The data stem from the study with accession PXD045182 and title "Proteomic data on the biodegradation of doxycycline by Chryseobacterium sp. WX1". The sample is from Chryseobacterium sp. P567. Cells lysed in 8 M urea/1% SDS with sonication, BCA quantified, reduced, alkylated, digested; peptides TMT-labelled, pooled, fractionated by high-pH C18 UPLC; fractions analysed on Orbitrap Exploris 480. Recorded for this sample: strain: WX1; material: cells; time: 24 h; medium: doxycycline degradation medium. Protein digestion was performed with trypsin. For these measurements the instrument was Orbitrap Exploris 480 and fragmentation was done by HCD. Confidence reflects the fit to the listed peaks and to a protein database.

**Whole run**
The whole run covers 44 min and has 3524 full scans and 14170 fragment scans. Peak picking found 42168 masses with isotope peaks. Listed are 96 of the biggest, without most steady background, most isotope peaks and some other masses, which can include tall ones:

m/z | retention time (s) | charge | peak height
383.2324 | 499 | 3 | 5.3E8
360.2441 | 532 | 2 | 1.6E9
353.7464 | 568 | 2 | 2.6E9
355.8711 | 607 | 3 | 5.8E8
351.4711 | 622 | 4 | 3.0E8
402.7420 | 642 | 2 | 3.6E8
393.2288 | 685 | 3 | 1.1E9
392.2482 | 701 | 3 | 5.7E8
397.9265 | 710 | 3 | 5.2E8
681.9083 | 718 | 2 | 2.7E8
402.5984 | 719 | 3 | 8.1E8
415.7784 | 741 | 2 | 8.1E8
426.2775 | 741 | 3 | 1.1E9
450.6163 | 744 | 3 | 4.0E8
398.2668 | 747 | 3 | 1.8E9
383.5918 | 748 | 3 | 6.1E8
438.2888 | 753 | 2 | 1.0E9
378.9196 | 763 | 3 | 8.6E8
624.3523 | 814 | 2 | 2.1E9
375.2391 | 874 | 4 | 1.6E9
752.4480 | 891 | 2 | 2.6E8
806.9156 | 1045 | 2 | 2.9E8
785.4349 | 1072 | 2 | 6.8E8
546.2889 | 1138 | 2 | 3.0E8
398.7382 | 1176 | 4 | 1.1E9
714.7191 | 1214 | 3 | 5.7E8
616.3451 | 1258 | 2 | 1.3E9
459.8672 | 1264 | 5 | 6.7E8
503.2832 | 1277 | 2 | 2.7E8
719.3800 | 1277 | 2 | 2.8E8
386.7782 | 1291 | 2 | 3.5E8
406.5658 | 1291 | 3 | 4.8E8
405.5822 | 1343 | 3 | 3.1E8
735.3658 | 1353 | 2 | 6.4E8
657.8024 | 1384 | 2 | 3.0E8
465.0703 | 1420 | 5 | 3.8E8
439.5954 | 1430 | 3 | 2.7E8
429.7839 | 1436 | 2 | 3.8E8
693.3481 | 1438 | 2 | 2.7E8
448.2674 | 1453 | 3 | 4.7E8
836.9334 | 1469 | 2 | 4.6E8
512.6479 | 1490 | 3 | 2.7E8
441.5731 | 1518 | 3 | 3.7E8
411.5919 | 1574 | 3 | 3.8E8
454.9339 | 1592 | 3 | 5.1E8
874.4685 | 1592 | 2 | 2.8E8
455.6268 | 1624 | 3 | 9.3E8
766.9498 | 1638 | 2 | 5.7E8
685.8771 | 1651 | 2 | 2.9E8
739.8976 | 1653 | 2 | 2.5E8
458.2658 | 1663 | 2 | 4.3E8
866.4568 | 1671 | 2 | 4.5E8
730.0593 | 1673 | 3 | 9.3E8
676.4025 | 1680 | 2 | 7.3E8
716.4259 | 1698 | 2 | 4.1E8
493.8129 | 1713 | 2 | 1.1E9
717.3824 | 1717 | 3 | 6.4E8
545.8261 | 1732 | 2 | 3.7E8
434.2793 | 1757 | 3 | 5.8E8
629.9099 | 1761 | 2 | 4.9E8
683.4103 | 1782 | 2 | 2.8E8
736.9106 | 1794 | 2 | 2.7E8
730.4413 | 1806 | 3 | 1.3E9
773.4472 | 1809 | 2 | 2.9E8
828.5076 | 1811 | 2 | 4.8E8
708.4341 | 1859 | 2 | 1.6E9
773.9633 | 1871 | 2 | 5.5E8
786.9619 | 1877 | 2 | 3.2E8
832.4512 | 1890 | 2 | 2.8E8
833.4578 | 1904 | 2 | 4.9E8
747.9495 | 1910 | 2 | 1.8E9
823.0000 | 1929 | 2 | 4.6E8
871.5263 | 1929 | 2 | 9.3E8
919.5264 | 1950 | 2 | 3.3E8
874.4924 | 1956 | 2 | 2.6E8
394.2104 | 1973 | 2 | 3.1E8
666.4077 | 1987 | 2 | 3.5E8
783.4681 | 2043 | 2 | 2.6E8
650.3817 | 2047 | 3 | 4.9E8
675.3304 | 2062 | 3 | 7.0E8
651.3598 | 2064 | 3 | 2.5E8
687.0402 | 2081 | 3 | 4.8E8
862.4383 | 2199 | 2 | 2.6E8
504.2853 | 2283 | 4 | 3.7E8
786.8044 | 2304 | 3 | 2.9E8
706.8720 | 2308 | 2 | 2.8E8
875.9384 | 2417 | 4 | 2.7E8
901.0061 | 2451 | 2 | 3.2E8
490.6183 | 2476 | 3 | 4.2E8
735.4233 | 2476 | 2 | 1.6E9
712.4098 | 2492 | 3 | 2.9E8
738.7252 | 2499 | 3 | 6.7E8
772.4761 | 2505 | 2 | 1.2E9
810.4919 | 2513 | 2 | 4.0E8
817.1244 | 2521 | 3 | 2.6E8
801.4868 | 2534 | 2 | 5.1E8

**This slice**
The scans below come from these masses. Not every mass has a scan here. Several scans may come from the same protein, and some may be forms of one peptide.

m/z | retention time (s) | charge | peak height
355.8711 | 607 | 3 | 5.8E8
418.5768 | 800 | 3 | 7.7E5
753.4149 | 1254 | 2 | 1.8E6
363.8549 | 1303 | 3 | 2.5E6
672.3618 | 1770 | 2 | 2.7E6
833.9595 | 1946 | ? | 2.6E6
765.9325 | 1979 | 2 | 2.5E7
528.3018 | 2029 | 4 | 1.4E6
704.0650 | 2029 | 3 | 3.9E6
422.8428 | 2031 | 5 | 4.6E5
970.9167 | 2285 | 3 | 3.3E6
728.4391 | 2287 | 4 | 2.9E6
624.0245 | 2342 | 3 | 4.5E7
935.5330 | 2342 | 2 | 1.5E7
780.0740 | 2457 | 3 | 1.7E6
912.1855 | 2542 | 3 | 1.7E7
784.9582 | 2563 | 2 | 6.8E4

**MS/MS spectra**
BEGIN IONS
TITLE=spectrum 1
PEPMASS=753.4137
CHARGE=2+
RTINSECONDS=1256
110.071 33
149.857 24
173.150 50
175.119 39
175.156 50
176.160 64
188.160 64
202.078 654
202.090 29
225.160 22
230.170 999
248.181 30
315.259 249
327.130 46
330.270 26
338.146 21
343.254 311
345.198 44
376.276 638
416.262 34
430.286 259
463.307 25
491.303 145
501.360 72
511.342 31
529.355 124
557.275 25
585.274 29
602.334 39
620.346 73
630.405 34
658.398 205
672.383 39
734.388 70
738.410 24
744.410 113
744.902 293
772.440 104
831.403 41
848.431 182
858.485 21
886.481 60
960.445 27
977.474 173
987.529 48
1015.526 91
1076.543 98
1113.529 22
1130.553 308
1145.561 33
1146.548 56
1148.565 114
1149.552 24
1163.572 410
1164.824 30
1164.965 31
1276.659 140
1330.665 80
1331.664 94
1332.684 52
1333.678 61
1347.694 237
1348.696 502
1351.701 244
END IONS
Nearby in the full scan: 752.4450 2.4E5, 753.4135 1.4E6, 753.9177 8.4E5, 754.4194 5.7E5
Labelled peaks:
intact tag: 230.170
a1: 315.259
b1: 343.254
y1: 376.276
b2: 430.286
y2: 491.303
a3: 501.360
b3-H2O: 511.342
b3: 529.355
y3-H2O: 602.334
y3: 620.346
a4: 630.405
b4: 658.398
y4: 734.388
precursor-H2O^2: 744.410
precursor-NH3^2: 744.902
b5: 772.440
y5-NH3: 831.403
y5: 848.431
a6: 858.485
b6: 886.481
y6-NH3: 960.445
y6: 977.474
a7: 987.529
b7: 1015.526
y7: 1076.543
b8-NH3: 1113.529
b8: 1130.553
y8-H2O: 1145.561
y8-NH3: 1146.548
y8: 1163.572
Matches:
  (tmt)-ISVENNEDK(tmt) | 0.99
From: histidine kinase (EU348_19905, A0A411DSI3, Chryseobacterium indologenes)

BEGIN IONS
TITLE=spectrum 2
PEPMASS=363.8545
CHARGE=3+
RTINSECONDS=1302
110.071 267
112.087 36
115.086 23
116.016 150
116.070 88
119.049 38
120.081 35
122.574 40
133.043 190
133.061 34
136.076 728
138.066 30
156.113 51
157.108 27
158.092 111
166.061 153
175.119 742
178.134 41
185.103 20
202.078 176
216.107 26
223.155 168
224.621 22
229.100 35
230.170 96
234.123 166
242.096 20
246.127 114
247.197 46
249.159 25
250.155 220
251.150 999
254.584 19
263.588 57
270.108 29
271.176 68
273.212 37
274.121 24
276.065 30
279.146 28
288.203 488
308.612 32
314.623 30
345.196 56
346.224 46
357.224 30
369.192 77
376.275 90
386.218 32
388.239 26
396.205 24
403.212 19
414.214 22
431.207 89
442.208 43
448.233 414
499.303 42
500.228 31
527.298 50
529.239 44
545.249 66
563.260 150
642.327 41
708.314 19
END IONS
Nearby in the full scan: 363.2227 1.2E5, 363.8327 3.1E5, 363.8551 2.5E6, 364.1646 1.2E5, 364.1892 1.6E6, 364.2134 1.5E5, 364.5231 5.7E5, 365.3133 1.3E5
Labelled peaks:
imm H: 110.071
imm R-NH3: 112.087
imm C(cam): 133.043
imm Y: 136.076
y1-H2O: 157.108
y1-NH3: 158.092
y1: 175.119
y3-NH3^2: 216.107
a2: 223.155
y3^2: 224.621
C(cam)L-CO internal: 246.127
b2: 251.150
y2-NH3: 271.176
C(cam)L internal: 274.121
DC(cam) internal: 276.065
y2: 288.203
b3-H2O: 346.224
HLY internal: 414.214
y3-NH3: 431.207
y3: 448.233
a4: 499.303
b4: 527.298
HLYD internal: 529.239
y4-H2O: 545.249
y4: 563.260
b5: 642.327
y5-H2O: 708.314
Matches:
  LHLYDC(cam)LR | 0.98
From: asparagine synthase (glutamine-hydrolyzing) (EU348_15350, A0A411DQ89, Chryseobacterium indologenes)

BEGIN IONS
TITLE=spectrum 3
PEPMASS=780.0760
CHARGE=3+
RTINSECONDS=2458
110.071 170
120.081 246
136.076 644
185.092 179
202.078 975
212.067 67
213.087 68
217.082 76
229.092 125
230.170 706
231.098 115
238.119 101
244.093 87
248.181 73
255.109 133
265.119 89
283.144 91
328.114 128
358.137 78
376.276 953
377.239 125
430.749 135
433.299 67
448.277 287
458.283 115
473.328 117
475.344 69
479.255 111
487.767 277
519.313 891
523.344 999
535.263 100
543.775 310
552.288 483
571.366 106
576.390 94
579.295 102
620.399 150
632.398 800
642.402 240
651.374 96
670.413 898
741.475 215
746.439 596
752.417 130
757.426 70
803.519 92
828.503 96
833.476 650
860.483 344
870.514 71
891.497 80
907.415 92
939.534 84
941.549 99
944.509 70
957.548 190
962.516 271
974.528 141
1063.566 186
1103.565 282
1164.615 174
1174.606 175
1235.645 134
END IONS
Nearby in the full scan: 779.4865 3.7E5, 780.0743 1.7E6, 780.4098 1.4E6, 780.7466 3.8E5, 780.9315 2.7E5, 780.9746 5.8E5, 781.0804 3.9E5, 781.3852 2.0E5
Labelled peaks:
imm F: 120.081
imm Y: 136.076
TE-H2O internal: 213.087
NN internal: 229.092
intact tag: 230.170
TE internal: 231.098
NE internal: 244.093
NNE internal: 358.137
y1: 376.276
b1: 377.239
b2: 448.277
b3: 519.313
y2: 523.344
b4: 632.398
y3: 670.413
b5: 746.439
y4: 833.476
b6: 860.483
y5-H2O: 944.509
y5: 962.516
b7: 974.528
y6: 1063.566
b8: 1103.565
y7: 1164.615
b9: 1174.606
y8: 1235.645
Matches:
  (tmt)-FAALNNNEATTEYFFK(tmt) | 0.99
From: Gliding motility protein GldM (EU348_15010, A0A411DQ30, Chryseobacterium indologenes)

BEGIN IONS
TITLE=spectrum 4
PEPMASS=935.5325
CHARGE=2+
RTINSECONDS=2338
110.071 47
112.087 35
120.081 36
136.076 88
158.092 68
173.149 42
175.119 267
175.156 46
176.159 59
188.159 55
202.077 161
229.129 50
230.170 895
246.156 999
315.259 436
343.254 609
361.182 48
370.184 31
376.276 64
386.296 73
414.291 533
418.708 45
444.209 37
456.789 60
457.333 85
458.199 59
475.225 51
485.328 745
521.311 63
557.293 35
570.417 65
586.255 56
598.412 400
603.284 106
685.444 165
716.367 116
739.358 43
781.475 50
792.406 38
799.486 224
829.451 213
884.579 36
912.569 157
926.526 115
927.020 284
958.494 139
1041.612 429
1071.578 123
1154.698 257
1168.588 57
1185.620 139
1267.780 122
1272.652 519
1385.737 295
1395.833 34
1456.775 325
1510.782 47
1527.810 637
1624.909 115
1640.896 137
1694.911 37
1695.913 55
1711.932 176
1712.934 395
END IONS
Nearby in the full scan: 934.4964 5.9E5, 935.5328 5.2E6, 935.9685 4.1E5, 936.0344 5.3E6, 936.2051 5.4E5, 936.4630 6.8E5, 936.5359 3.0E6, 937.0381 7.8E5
Labelled peaks:
imm R-NH3: 112.087
y1-NH3: 158.092
y1: 175.119
y2-NH3: 229.129
intact tag: 230.170
y2: 246.156
a1: 315.259
b1: 343.254
y3: 361.182
a2: 386.296
b2: 414.291
SNLE internal: 444.209
a3: 457.333
y4-NH3: 458.199
y4: 475.225
b3: 485.328
a4: 570.417
y5-NH3: 586.255
b4: 598.412
y5: 603.284
b5: 685.444
y6: 716.367
b6-H2O: 781.475
b6: 799.486
y7: 829.451
a7: 884.579
b7: 912.569
precursor-H2O^2: 926.526
precursor-NH3^2: 927.020
y8: 958.494
b8: 1041.612
y9: 1071.578
b9: 1154.698
y10-NH3: 1168.588
y10: 1185.620
b10: 1267.780
y11: 1272.652
y12: 1385.737
b11: 1395.833
y13: 1456.775
y14-NH3: 1510.782
y14: 1527.810
b13: 1624.909
Matches:
  (tmt)-IAAISNLEIIQNDAR | 0.99
From: Gliding motility protein GldM (EU348_15010, A0A411DQ30, Chryseobacterium indologenes)

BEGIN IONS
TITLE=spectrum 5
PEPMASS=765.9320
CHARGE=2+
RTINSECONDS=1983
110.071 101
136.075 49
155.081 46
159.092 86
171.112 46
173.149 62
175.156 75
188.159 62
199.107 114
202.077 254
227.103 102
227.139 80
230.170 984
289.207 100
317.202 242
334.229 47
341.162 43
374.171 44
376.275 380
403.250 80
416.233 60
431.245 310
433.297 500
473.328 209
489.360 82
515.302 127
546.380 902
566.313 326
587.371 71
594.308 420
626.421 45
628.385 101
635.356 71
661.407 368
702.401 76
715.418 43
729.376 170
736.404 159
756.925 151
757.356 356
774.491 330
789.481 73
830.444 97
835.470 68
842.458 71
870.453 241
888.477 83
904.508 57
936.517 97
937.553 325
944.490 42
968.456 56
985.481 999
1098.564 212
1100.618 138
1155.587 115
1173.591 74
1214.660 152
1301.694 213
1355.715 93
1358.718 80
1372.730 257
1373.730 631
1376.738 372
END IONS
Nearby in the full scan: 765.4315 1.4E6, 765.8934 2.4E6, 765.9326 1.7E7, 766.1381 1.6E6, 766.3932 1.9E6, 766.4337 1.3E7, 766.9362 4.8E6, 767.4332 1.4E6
Labelled peaks:
imm Y: 136.075
LG internal: 171.112
intact tag: 230.170
a1: 289.207
b1: 317.202
y1: 376.275
a2: 403.250
b2: 431.245
y2: 433.297
y3: 546.380
a3: 566.313
b3: 594.308
y4: 661.407
precursor-H2O^2: 756.925
y5: 774.491
a5: 842.458
b5: 870.453
y6: 937.553
b6-NH3: 968.456
b6: 985.481
b7: 1098.564
y7: 1100.618
b8: 1155.587
y8: 1214.660
Matches:
  (tmt)-SNYYLN(deam)LGK(tmt) | 0.99
From: Uncharacterized protein (QX233_05925, A0AAJ1VJ35, Chryseobacterium gambrini)

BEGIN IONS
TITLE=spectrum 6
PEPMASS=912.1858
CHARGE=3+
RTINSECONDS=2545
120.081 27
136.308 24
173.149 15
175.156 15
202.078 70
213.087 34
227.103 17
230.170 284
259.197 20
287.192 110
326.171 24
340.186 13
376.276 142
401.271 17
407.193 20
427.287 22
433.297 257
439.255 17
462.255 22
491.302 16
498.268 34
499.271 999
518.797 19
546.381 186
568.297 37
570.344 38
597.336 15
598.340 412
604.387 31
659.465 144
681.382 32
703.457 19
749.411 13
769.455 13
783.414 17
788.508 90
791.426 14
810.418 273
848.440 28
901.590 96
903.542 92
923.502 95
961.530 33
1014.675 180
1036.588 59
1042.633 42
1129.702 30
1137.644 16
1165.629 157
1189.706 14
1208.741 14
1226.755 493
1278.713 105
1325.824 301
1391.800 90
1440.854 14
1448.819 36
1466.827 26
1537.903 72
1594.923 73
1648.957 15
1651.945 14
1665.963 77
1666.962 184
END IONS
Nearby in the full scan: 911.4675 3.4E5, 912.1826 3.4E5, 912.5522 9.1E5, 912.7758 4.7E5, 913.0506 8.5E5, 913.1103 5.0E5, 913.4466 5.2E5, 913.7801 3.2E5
Labelled peaks:
imm F: 120.081
intact tag: 230.170
a1: 259.197
b1: 287.192
y1: 376.276
y2: 491.302
y3: 604.387
y4: 703.457
b5: 791.426
b6: 848.440
b7: 961.530
y7: 1042.633
y8: 1189.706
Matches:
  (tmt)-GNYNLGITEQIIFPEIVIDK(tmt) | 0.90
From: Large ribosomal subunit protein uL5 (rplE, A0A411DNG2, Chryseobacterium indologenes)

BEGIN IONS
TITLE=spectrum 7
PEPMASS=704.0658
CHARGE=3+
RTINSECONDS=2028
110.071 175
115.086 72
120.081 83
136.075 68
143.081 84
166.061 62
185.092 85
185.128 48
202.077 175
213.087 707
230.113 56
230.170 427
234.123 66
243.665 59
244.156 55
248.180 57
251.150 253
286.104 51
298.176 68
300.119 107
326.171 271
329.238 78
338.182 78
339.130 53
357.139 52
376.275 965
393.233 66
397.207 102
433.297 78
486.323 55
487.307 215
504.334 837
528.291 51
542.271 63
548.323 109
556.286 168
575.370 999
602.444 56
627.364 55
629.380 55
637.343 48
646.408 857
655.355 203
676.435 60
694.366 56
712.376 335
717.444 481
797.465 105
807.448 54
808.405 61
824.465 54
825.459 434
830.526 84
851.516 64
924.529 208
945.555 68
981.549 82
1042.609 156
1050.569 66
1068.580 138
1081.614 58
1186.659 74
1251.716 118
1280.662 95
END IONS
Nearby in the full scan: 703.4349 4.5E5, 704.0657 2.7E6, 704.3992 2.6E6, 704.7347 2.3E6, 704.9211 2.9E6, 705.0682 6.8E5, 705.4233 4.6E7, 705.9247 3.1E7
Labelled peaks:
imm H: 110.071
AA-CO internal: 115.086
imm F: 120.081
AA internal: 143.081
SP internal: 185.092
LA internal: 185.128
PD internal: 213.087
intact tag: 230.170
b4-H2O^2: 234.123
y2-NH3^2: 244.156
b2: 251.150
SPD internal: 300.119
PDL internal: 326.171
b3: 338.182
GSPD internal: 357.139
y1: 376.275
PDLA internal: 397.207
y2-H2O: 486.323
y2-NH3: 487.307
y2: 504.334
a5: 528.291
b5: 556.286
y3: 575.370
a6: 627.364
y4-NH3: 629.380
b6-H2O: 637.343
y4: 646.408
b6: 655.355
b7-H2O: 694.366
b7: 712.376
y5: 717.444
a8: 797.465
b8-H2O: 807.448
b8: 825.459
y6: 830.526
b9: 924.529
y7: 945.555
b10: 981.549
y8: 1042.609
b11-H2O: 1050.569
b11: 1068.580
y10: 1186.659
b13: 1280.662
Matches:
  LHSFAVGLVGSPDLAAAQK(tmt) | 0.99
From: asparagine synthase (glutamine-hydrolyzing) (EU348_15350, A0A411DQ89, Chryseobacterium indologenes)

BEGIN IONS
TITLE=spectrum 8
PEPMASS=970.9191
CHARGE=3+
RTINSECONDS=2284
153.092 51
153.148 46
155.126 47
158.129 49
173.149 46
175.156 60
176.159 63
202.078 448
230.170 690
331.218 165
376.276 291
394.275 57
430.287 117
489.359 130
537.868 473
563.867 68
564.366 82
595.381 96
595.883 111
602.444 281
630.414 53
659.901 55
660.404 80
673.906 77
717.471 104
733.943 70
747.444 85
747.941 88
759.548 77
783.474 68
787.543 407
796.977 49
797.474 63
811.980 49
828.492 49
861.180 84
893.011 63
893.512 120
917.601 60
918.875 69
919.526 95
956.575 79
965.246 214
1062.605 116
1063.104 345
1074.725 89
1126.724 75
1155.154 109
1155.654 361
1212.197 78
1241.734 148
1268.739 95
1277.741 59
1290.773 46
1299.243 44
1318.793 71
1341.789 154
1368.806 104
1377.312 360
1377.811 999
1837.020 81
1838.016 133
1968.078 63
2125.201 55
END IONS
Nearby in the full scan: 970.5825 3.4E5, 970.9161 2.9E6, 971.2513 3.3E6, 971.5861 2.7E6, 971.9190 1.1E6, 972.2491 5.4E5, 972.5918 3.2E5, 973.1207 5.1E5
Labelled peaks:
intact tag: 230.170
b1: 331.218
y1: 376.276
b3^2: 394.275
b2: 430.287
y2: 489.359
y5^2: 537.868
b6^2: 563.867
b6^2 isotope: 564.366
y6^2: 595.381
y6^2 isotope: 595.883
y3: 602.444
y7^2: 659.901
y7^2 isotope: 660.404
b8^2: 673.906
y4: 717.471
b9^2: 747.444
b9^2 isotope: 747.941
a3: 759.548
b3: 787.543
b10^2: 796.977
b10^2 isotope: 797.474
y11^2: 893.011
y11^2 isotope: 893.512
precursor-NH3^3: 965.246
y14^2: 1062.605
y5: 1074.725
b6: 1126.724
b14^2: 1155.154
y16^2: 1290.773
y7: 1318.793
b12: 1837.020
b12 isotope: 1838.016
Matches:
  (tmt)-TVK(tmt)PLEYGFVEDK(tmt)DILK(tmt) | 0.99
From: Gliding motility protein GldN (gldN, A0A5R9PSZ0, Chryseobacterium indologenes)

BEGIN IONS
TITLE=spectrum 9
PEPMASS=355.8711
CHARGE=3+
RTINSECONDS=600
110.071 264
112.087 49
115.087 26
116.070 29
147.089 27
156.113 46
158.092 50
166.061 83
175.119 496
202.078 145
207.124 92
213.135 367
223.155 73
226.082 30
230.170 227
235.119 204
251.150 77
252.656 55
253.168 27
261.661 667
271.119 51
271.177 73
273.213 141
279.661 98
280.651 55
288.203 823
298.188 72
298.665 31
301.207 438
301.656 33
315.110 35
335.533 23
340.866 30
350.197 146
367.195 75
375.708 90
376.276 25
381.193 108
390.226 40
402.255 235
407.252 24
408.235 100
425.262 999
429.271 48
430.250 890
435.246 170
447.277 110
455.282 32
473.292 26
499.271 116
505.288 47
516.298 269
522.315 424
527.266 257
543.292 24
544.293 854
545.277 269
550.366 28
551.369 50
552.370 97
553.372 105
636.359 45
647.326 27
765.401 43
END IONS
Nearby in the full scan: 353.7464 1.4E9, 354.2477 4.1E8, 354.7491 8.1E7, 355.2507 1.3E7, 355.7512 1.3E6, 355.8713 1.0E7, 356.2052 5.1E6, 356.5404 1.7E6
Labelled peaks:
imm H: 110.071
imm R-NH3: 112.087
y1-NH3: 158.092
y1: 175.119
PH-CO internal: 207.124
y3^2: 213.135
HI-CO internal: 223.155
intact tag: 230.170
PH internal: 235.119
HI internal: 251.150
y4^2: 261.661
y2-NH3: 271.177
a1: 273.213
y2: 288.203
b1: 301.207
precursor-NH3^3: 350.197
b5-NH3^2: 381.193
a2: 402.255
y3-H2O: 407.252
y3-NH3: 408.235
y3: 425.262
b2: 430.250
y4-NH3: 505.288
a3: 516.298
y4: 522.315
b3-NH3: 527.266
b3: 544.293
y5: 636.359
y6: 765.401
Matches:
  (tmt)-AENPHIR | 0.65
  (tmt)-AENPHLR | 0.35
From: Hemin-degrading factor (EU348_08910, A0A411DLP5, Chryseobacterium indologenes)

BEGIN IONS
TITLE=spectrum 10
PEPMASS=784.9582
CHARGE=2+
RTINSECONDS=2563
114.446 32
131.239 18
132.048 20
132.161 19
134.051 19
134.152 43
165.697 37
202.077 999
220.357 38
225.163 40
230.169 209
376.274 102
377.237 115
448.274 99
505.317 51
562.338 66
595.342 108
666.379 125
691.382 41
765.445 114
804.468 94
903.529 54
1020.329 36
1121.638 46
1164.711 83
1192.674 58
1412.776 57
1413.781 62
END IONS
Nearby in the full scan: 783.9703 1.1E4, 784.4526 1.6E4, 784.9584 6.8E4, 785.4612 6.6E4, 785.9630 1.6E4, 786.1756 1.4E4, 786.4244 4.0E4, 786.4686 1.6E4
Labelled peaks:
intact tag: 230.169
y1: 376.274
b1: 377.237
b2: 448.274
y2: 505.317
y3: 562.338
b3: 595.342
b4: 666.379
y4: 691.382
b5: 765.445
y5: 804.468
y6: 903.529
y8: 1121.638
y9: 1192.674
Matches:
  (tmt)-FAFAVLEGEK(tmt) | 0.99
From: Hemin-degrading factor (EU348_08910, A0A411DLP5, Chryseobacterium indologenes)

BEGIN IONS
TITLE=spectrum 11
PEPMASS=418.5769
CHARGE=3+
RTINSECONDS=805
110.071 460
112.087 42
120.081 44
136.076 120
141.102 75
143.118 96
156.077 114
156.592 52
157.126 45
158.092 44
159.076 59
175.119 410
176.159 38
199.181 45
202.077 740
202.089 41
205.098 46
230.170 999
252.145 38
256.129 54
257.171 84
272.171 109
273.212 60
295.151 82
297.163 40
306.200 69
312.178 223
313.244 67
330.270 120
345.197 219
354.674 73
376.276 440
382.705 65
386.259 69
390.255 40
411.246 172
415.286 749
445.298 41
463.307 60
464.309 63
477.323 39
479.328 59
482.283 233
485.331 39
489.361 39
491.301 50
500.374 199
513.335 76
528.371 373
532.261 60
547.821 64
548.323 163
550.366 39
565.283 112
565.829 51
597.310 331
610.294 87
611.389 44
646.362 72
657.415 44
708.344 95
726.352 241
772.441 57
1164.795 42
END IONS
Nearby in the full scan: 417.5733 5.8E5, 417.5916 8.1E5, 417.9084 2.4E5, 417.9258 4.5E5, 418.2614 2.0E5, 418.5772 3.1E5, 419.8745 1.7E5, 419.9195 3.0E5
Labelled peaks:
imm H: 110.071
imm R-NH3: 112.087
y2^2: 156.592
y1-NH3: 158.092
y1: 175.119
intact tag: 230.170
y2-NH3: 295.151
y2: 312.178
a1: 330.270
y6-H2O^2: 354.674
y3: 411.246
b2: 415.286
y4: 482.283
a3: 500.374
b3: 528.371
y5: 597.310
b4: 657.415
y6-H2O: 708.344
y6: 726.352
b5: 772.441
Matches:
  K(tmt)GLEDAVHR | 0.98
From: asparagine synthase (glutamine-hydrolyzing) (EU348_15350, A0A411DQ89, Chryseobacterium indologenes)

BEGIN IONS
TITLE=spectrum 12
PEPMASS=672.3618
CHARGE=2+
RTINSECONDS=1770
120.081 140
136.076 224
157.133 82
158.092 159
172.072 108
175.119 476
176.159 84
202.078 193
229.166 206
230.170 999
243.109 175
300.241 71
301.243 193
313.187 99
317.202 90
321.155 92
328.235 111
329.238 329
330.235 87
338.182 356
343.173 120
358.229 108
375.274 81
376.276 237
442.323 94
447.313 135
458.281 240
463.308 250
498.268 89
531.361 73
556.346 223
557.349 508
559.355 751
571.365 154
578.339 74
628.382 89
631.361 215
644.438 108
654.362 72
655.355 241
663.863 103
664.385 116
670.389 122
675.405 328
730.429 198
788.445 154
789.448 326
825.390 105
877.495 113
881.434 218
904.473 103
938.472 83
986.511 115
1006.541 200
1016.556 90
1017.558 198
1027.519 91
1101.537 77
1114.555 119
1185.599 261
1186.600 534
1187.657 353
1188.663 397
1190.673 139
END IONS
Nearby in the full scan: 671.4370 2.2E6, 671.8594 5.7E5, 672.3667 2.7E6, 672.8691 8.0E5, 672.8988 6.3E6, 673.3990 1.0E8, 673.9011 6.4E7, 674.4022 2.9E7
Labelled peaks:
imm F: 120.081
imm Y: 136.076
y1-NH3: 158.092
y1: 175.119
intact tag: 230.170
b1: 317.202
y2-NH3: 321.155
y2: 338.182
b4: 631.361
b5: 730.429
b6: 877.495
b7: 1006.541
y8: 1027.519
Matches:
  (tmt)-SVSQVFEYR | 0.90
From: a variant or close relative of Gliding motility protein GldM (EU348_15010, A0A411DQ30, Chryseobacterium indologenes)

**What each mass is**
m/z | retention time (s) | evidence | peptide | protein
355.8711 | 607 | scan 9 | (tmt)-AENPHIR (I or L uncertain) | Hemin-degrading factor (A0A411DLP5)
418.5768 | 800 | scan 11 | K(tmt)GLEDAVHR | asparagine synthase (glutamine-hydrolyzing) (A0A411DQ89)
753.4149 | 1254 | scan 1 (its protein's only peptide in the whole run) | (tmt)-ISVENNEDK(tmt) | histidine kinase (A0A411DSI3) (rests on one peptide)
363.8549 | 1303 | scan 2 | LHLYDC(cam)LR | asparagine synthase (glutamine-hydrolyzing) (A0A411DQ89)
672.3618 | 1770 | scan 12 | (tmt)-SVSQVFEYR | a variant or close relative of Gliding motility protein GldM (A0A411DQ30)
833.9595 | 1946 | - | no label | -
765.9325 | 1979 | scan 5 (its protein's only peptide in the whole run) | (tmt)-SNYYLN(deam)LGK(tmt) | Uncharacterized protein (A0AAJ1VJ35) (rests on one peptide)
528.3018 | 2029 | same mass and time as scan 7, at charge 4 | LHSFAVGLVGSPDLAAAQK(tmt) | asparagine synthase (glutamine-hydrolyzing) (A0A411DQ89)
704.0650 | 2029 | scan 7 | LHSFAVGLVGSPDLAAAQK(tmt) | asparagine synthase (glutamine-hydrolyzing) (A0A411DQ89)
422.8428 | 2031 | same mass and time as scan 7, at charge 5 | LHSFAVGLVGSPDLAAAQK(tmt) | asparagine synthase (glutamine-hydrolyzing) (A0A411DQ89)
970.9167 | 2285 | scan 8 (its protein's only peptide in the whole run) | (tmt)-TVK(tmt)PLEYGFVEDK(tmt)DILK(tmt) | gldN (rests on one peptide)
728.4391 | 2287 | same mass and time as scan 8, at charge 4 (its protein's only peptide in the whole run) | (tmt)-TVK(tmt)PLEYGFVEDK(tmt)DILK(tmt) | gldN (rests on one peptide)
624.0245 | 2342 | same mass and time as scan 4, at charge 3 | (tmt)-IAAISNLEIIQNDAR | Gliding motility protein GldM (A0A411DQ30)
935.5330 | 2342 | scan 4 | (tmt)-IAAISNLEIIQNDAR | Gliding motility protein GldM (A0A411DQ30)
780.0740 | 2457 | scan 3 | (tmt)-FAALNNNEATTEYFFK(tmt) | Gliding motility protein GldM (A0A411DQ30)
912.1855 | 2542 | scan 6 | (tmt)-GNYNLGITEQIIFPEIVIDK(tmt) | rplE
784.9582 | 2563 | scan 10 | (tmt)-FAFAVLEGEK(tmt) | Hemin-degrading factor (A0A411DLP5)

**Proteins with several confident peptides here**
- Scans 2, 7 and 11: 3 peptides of asparagine synthase (glutamine-hydrolyzing) (EU348_15350, A0A411DQ89, Chryseobacterium indologenes). These scans cover residues 214-222, 268-286 and 381-388 of its 555 residues.
- Scans 3, 4 and 12: 3 peptides of Gliding motility protein GldM (EU348_15010, A0A411DQ30, Chryseobacterium indologenes) or of its close relatives.
- Scans 9 and 10: 2 peptides of Hemin-degrading factor (EU348_08910, A0A411DLP5, Chryseobacterium indologenes). These scans cover residues 17-23 and 113-122 of its 342 residues.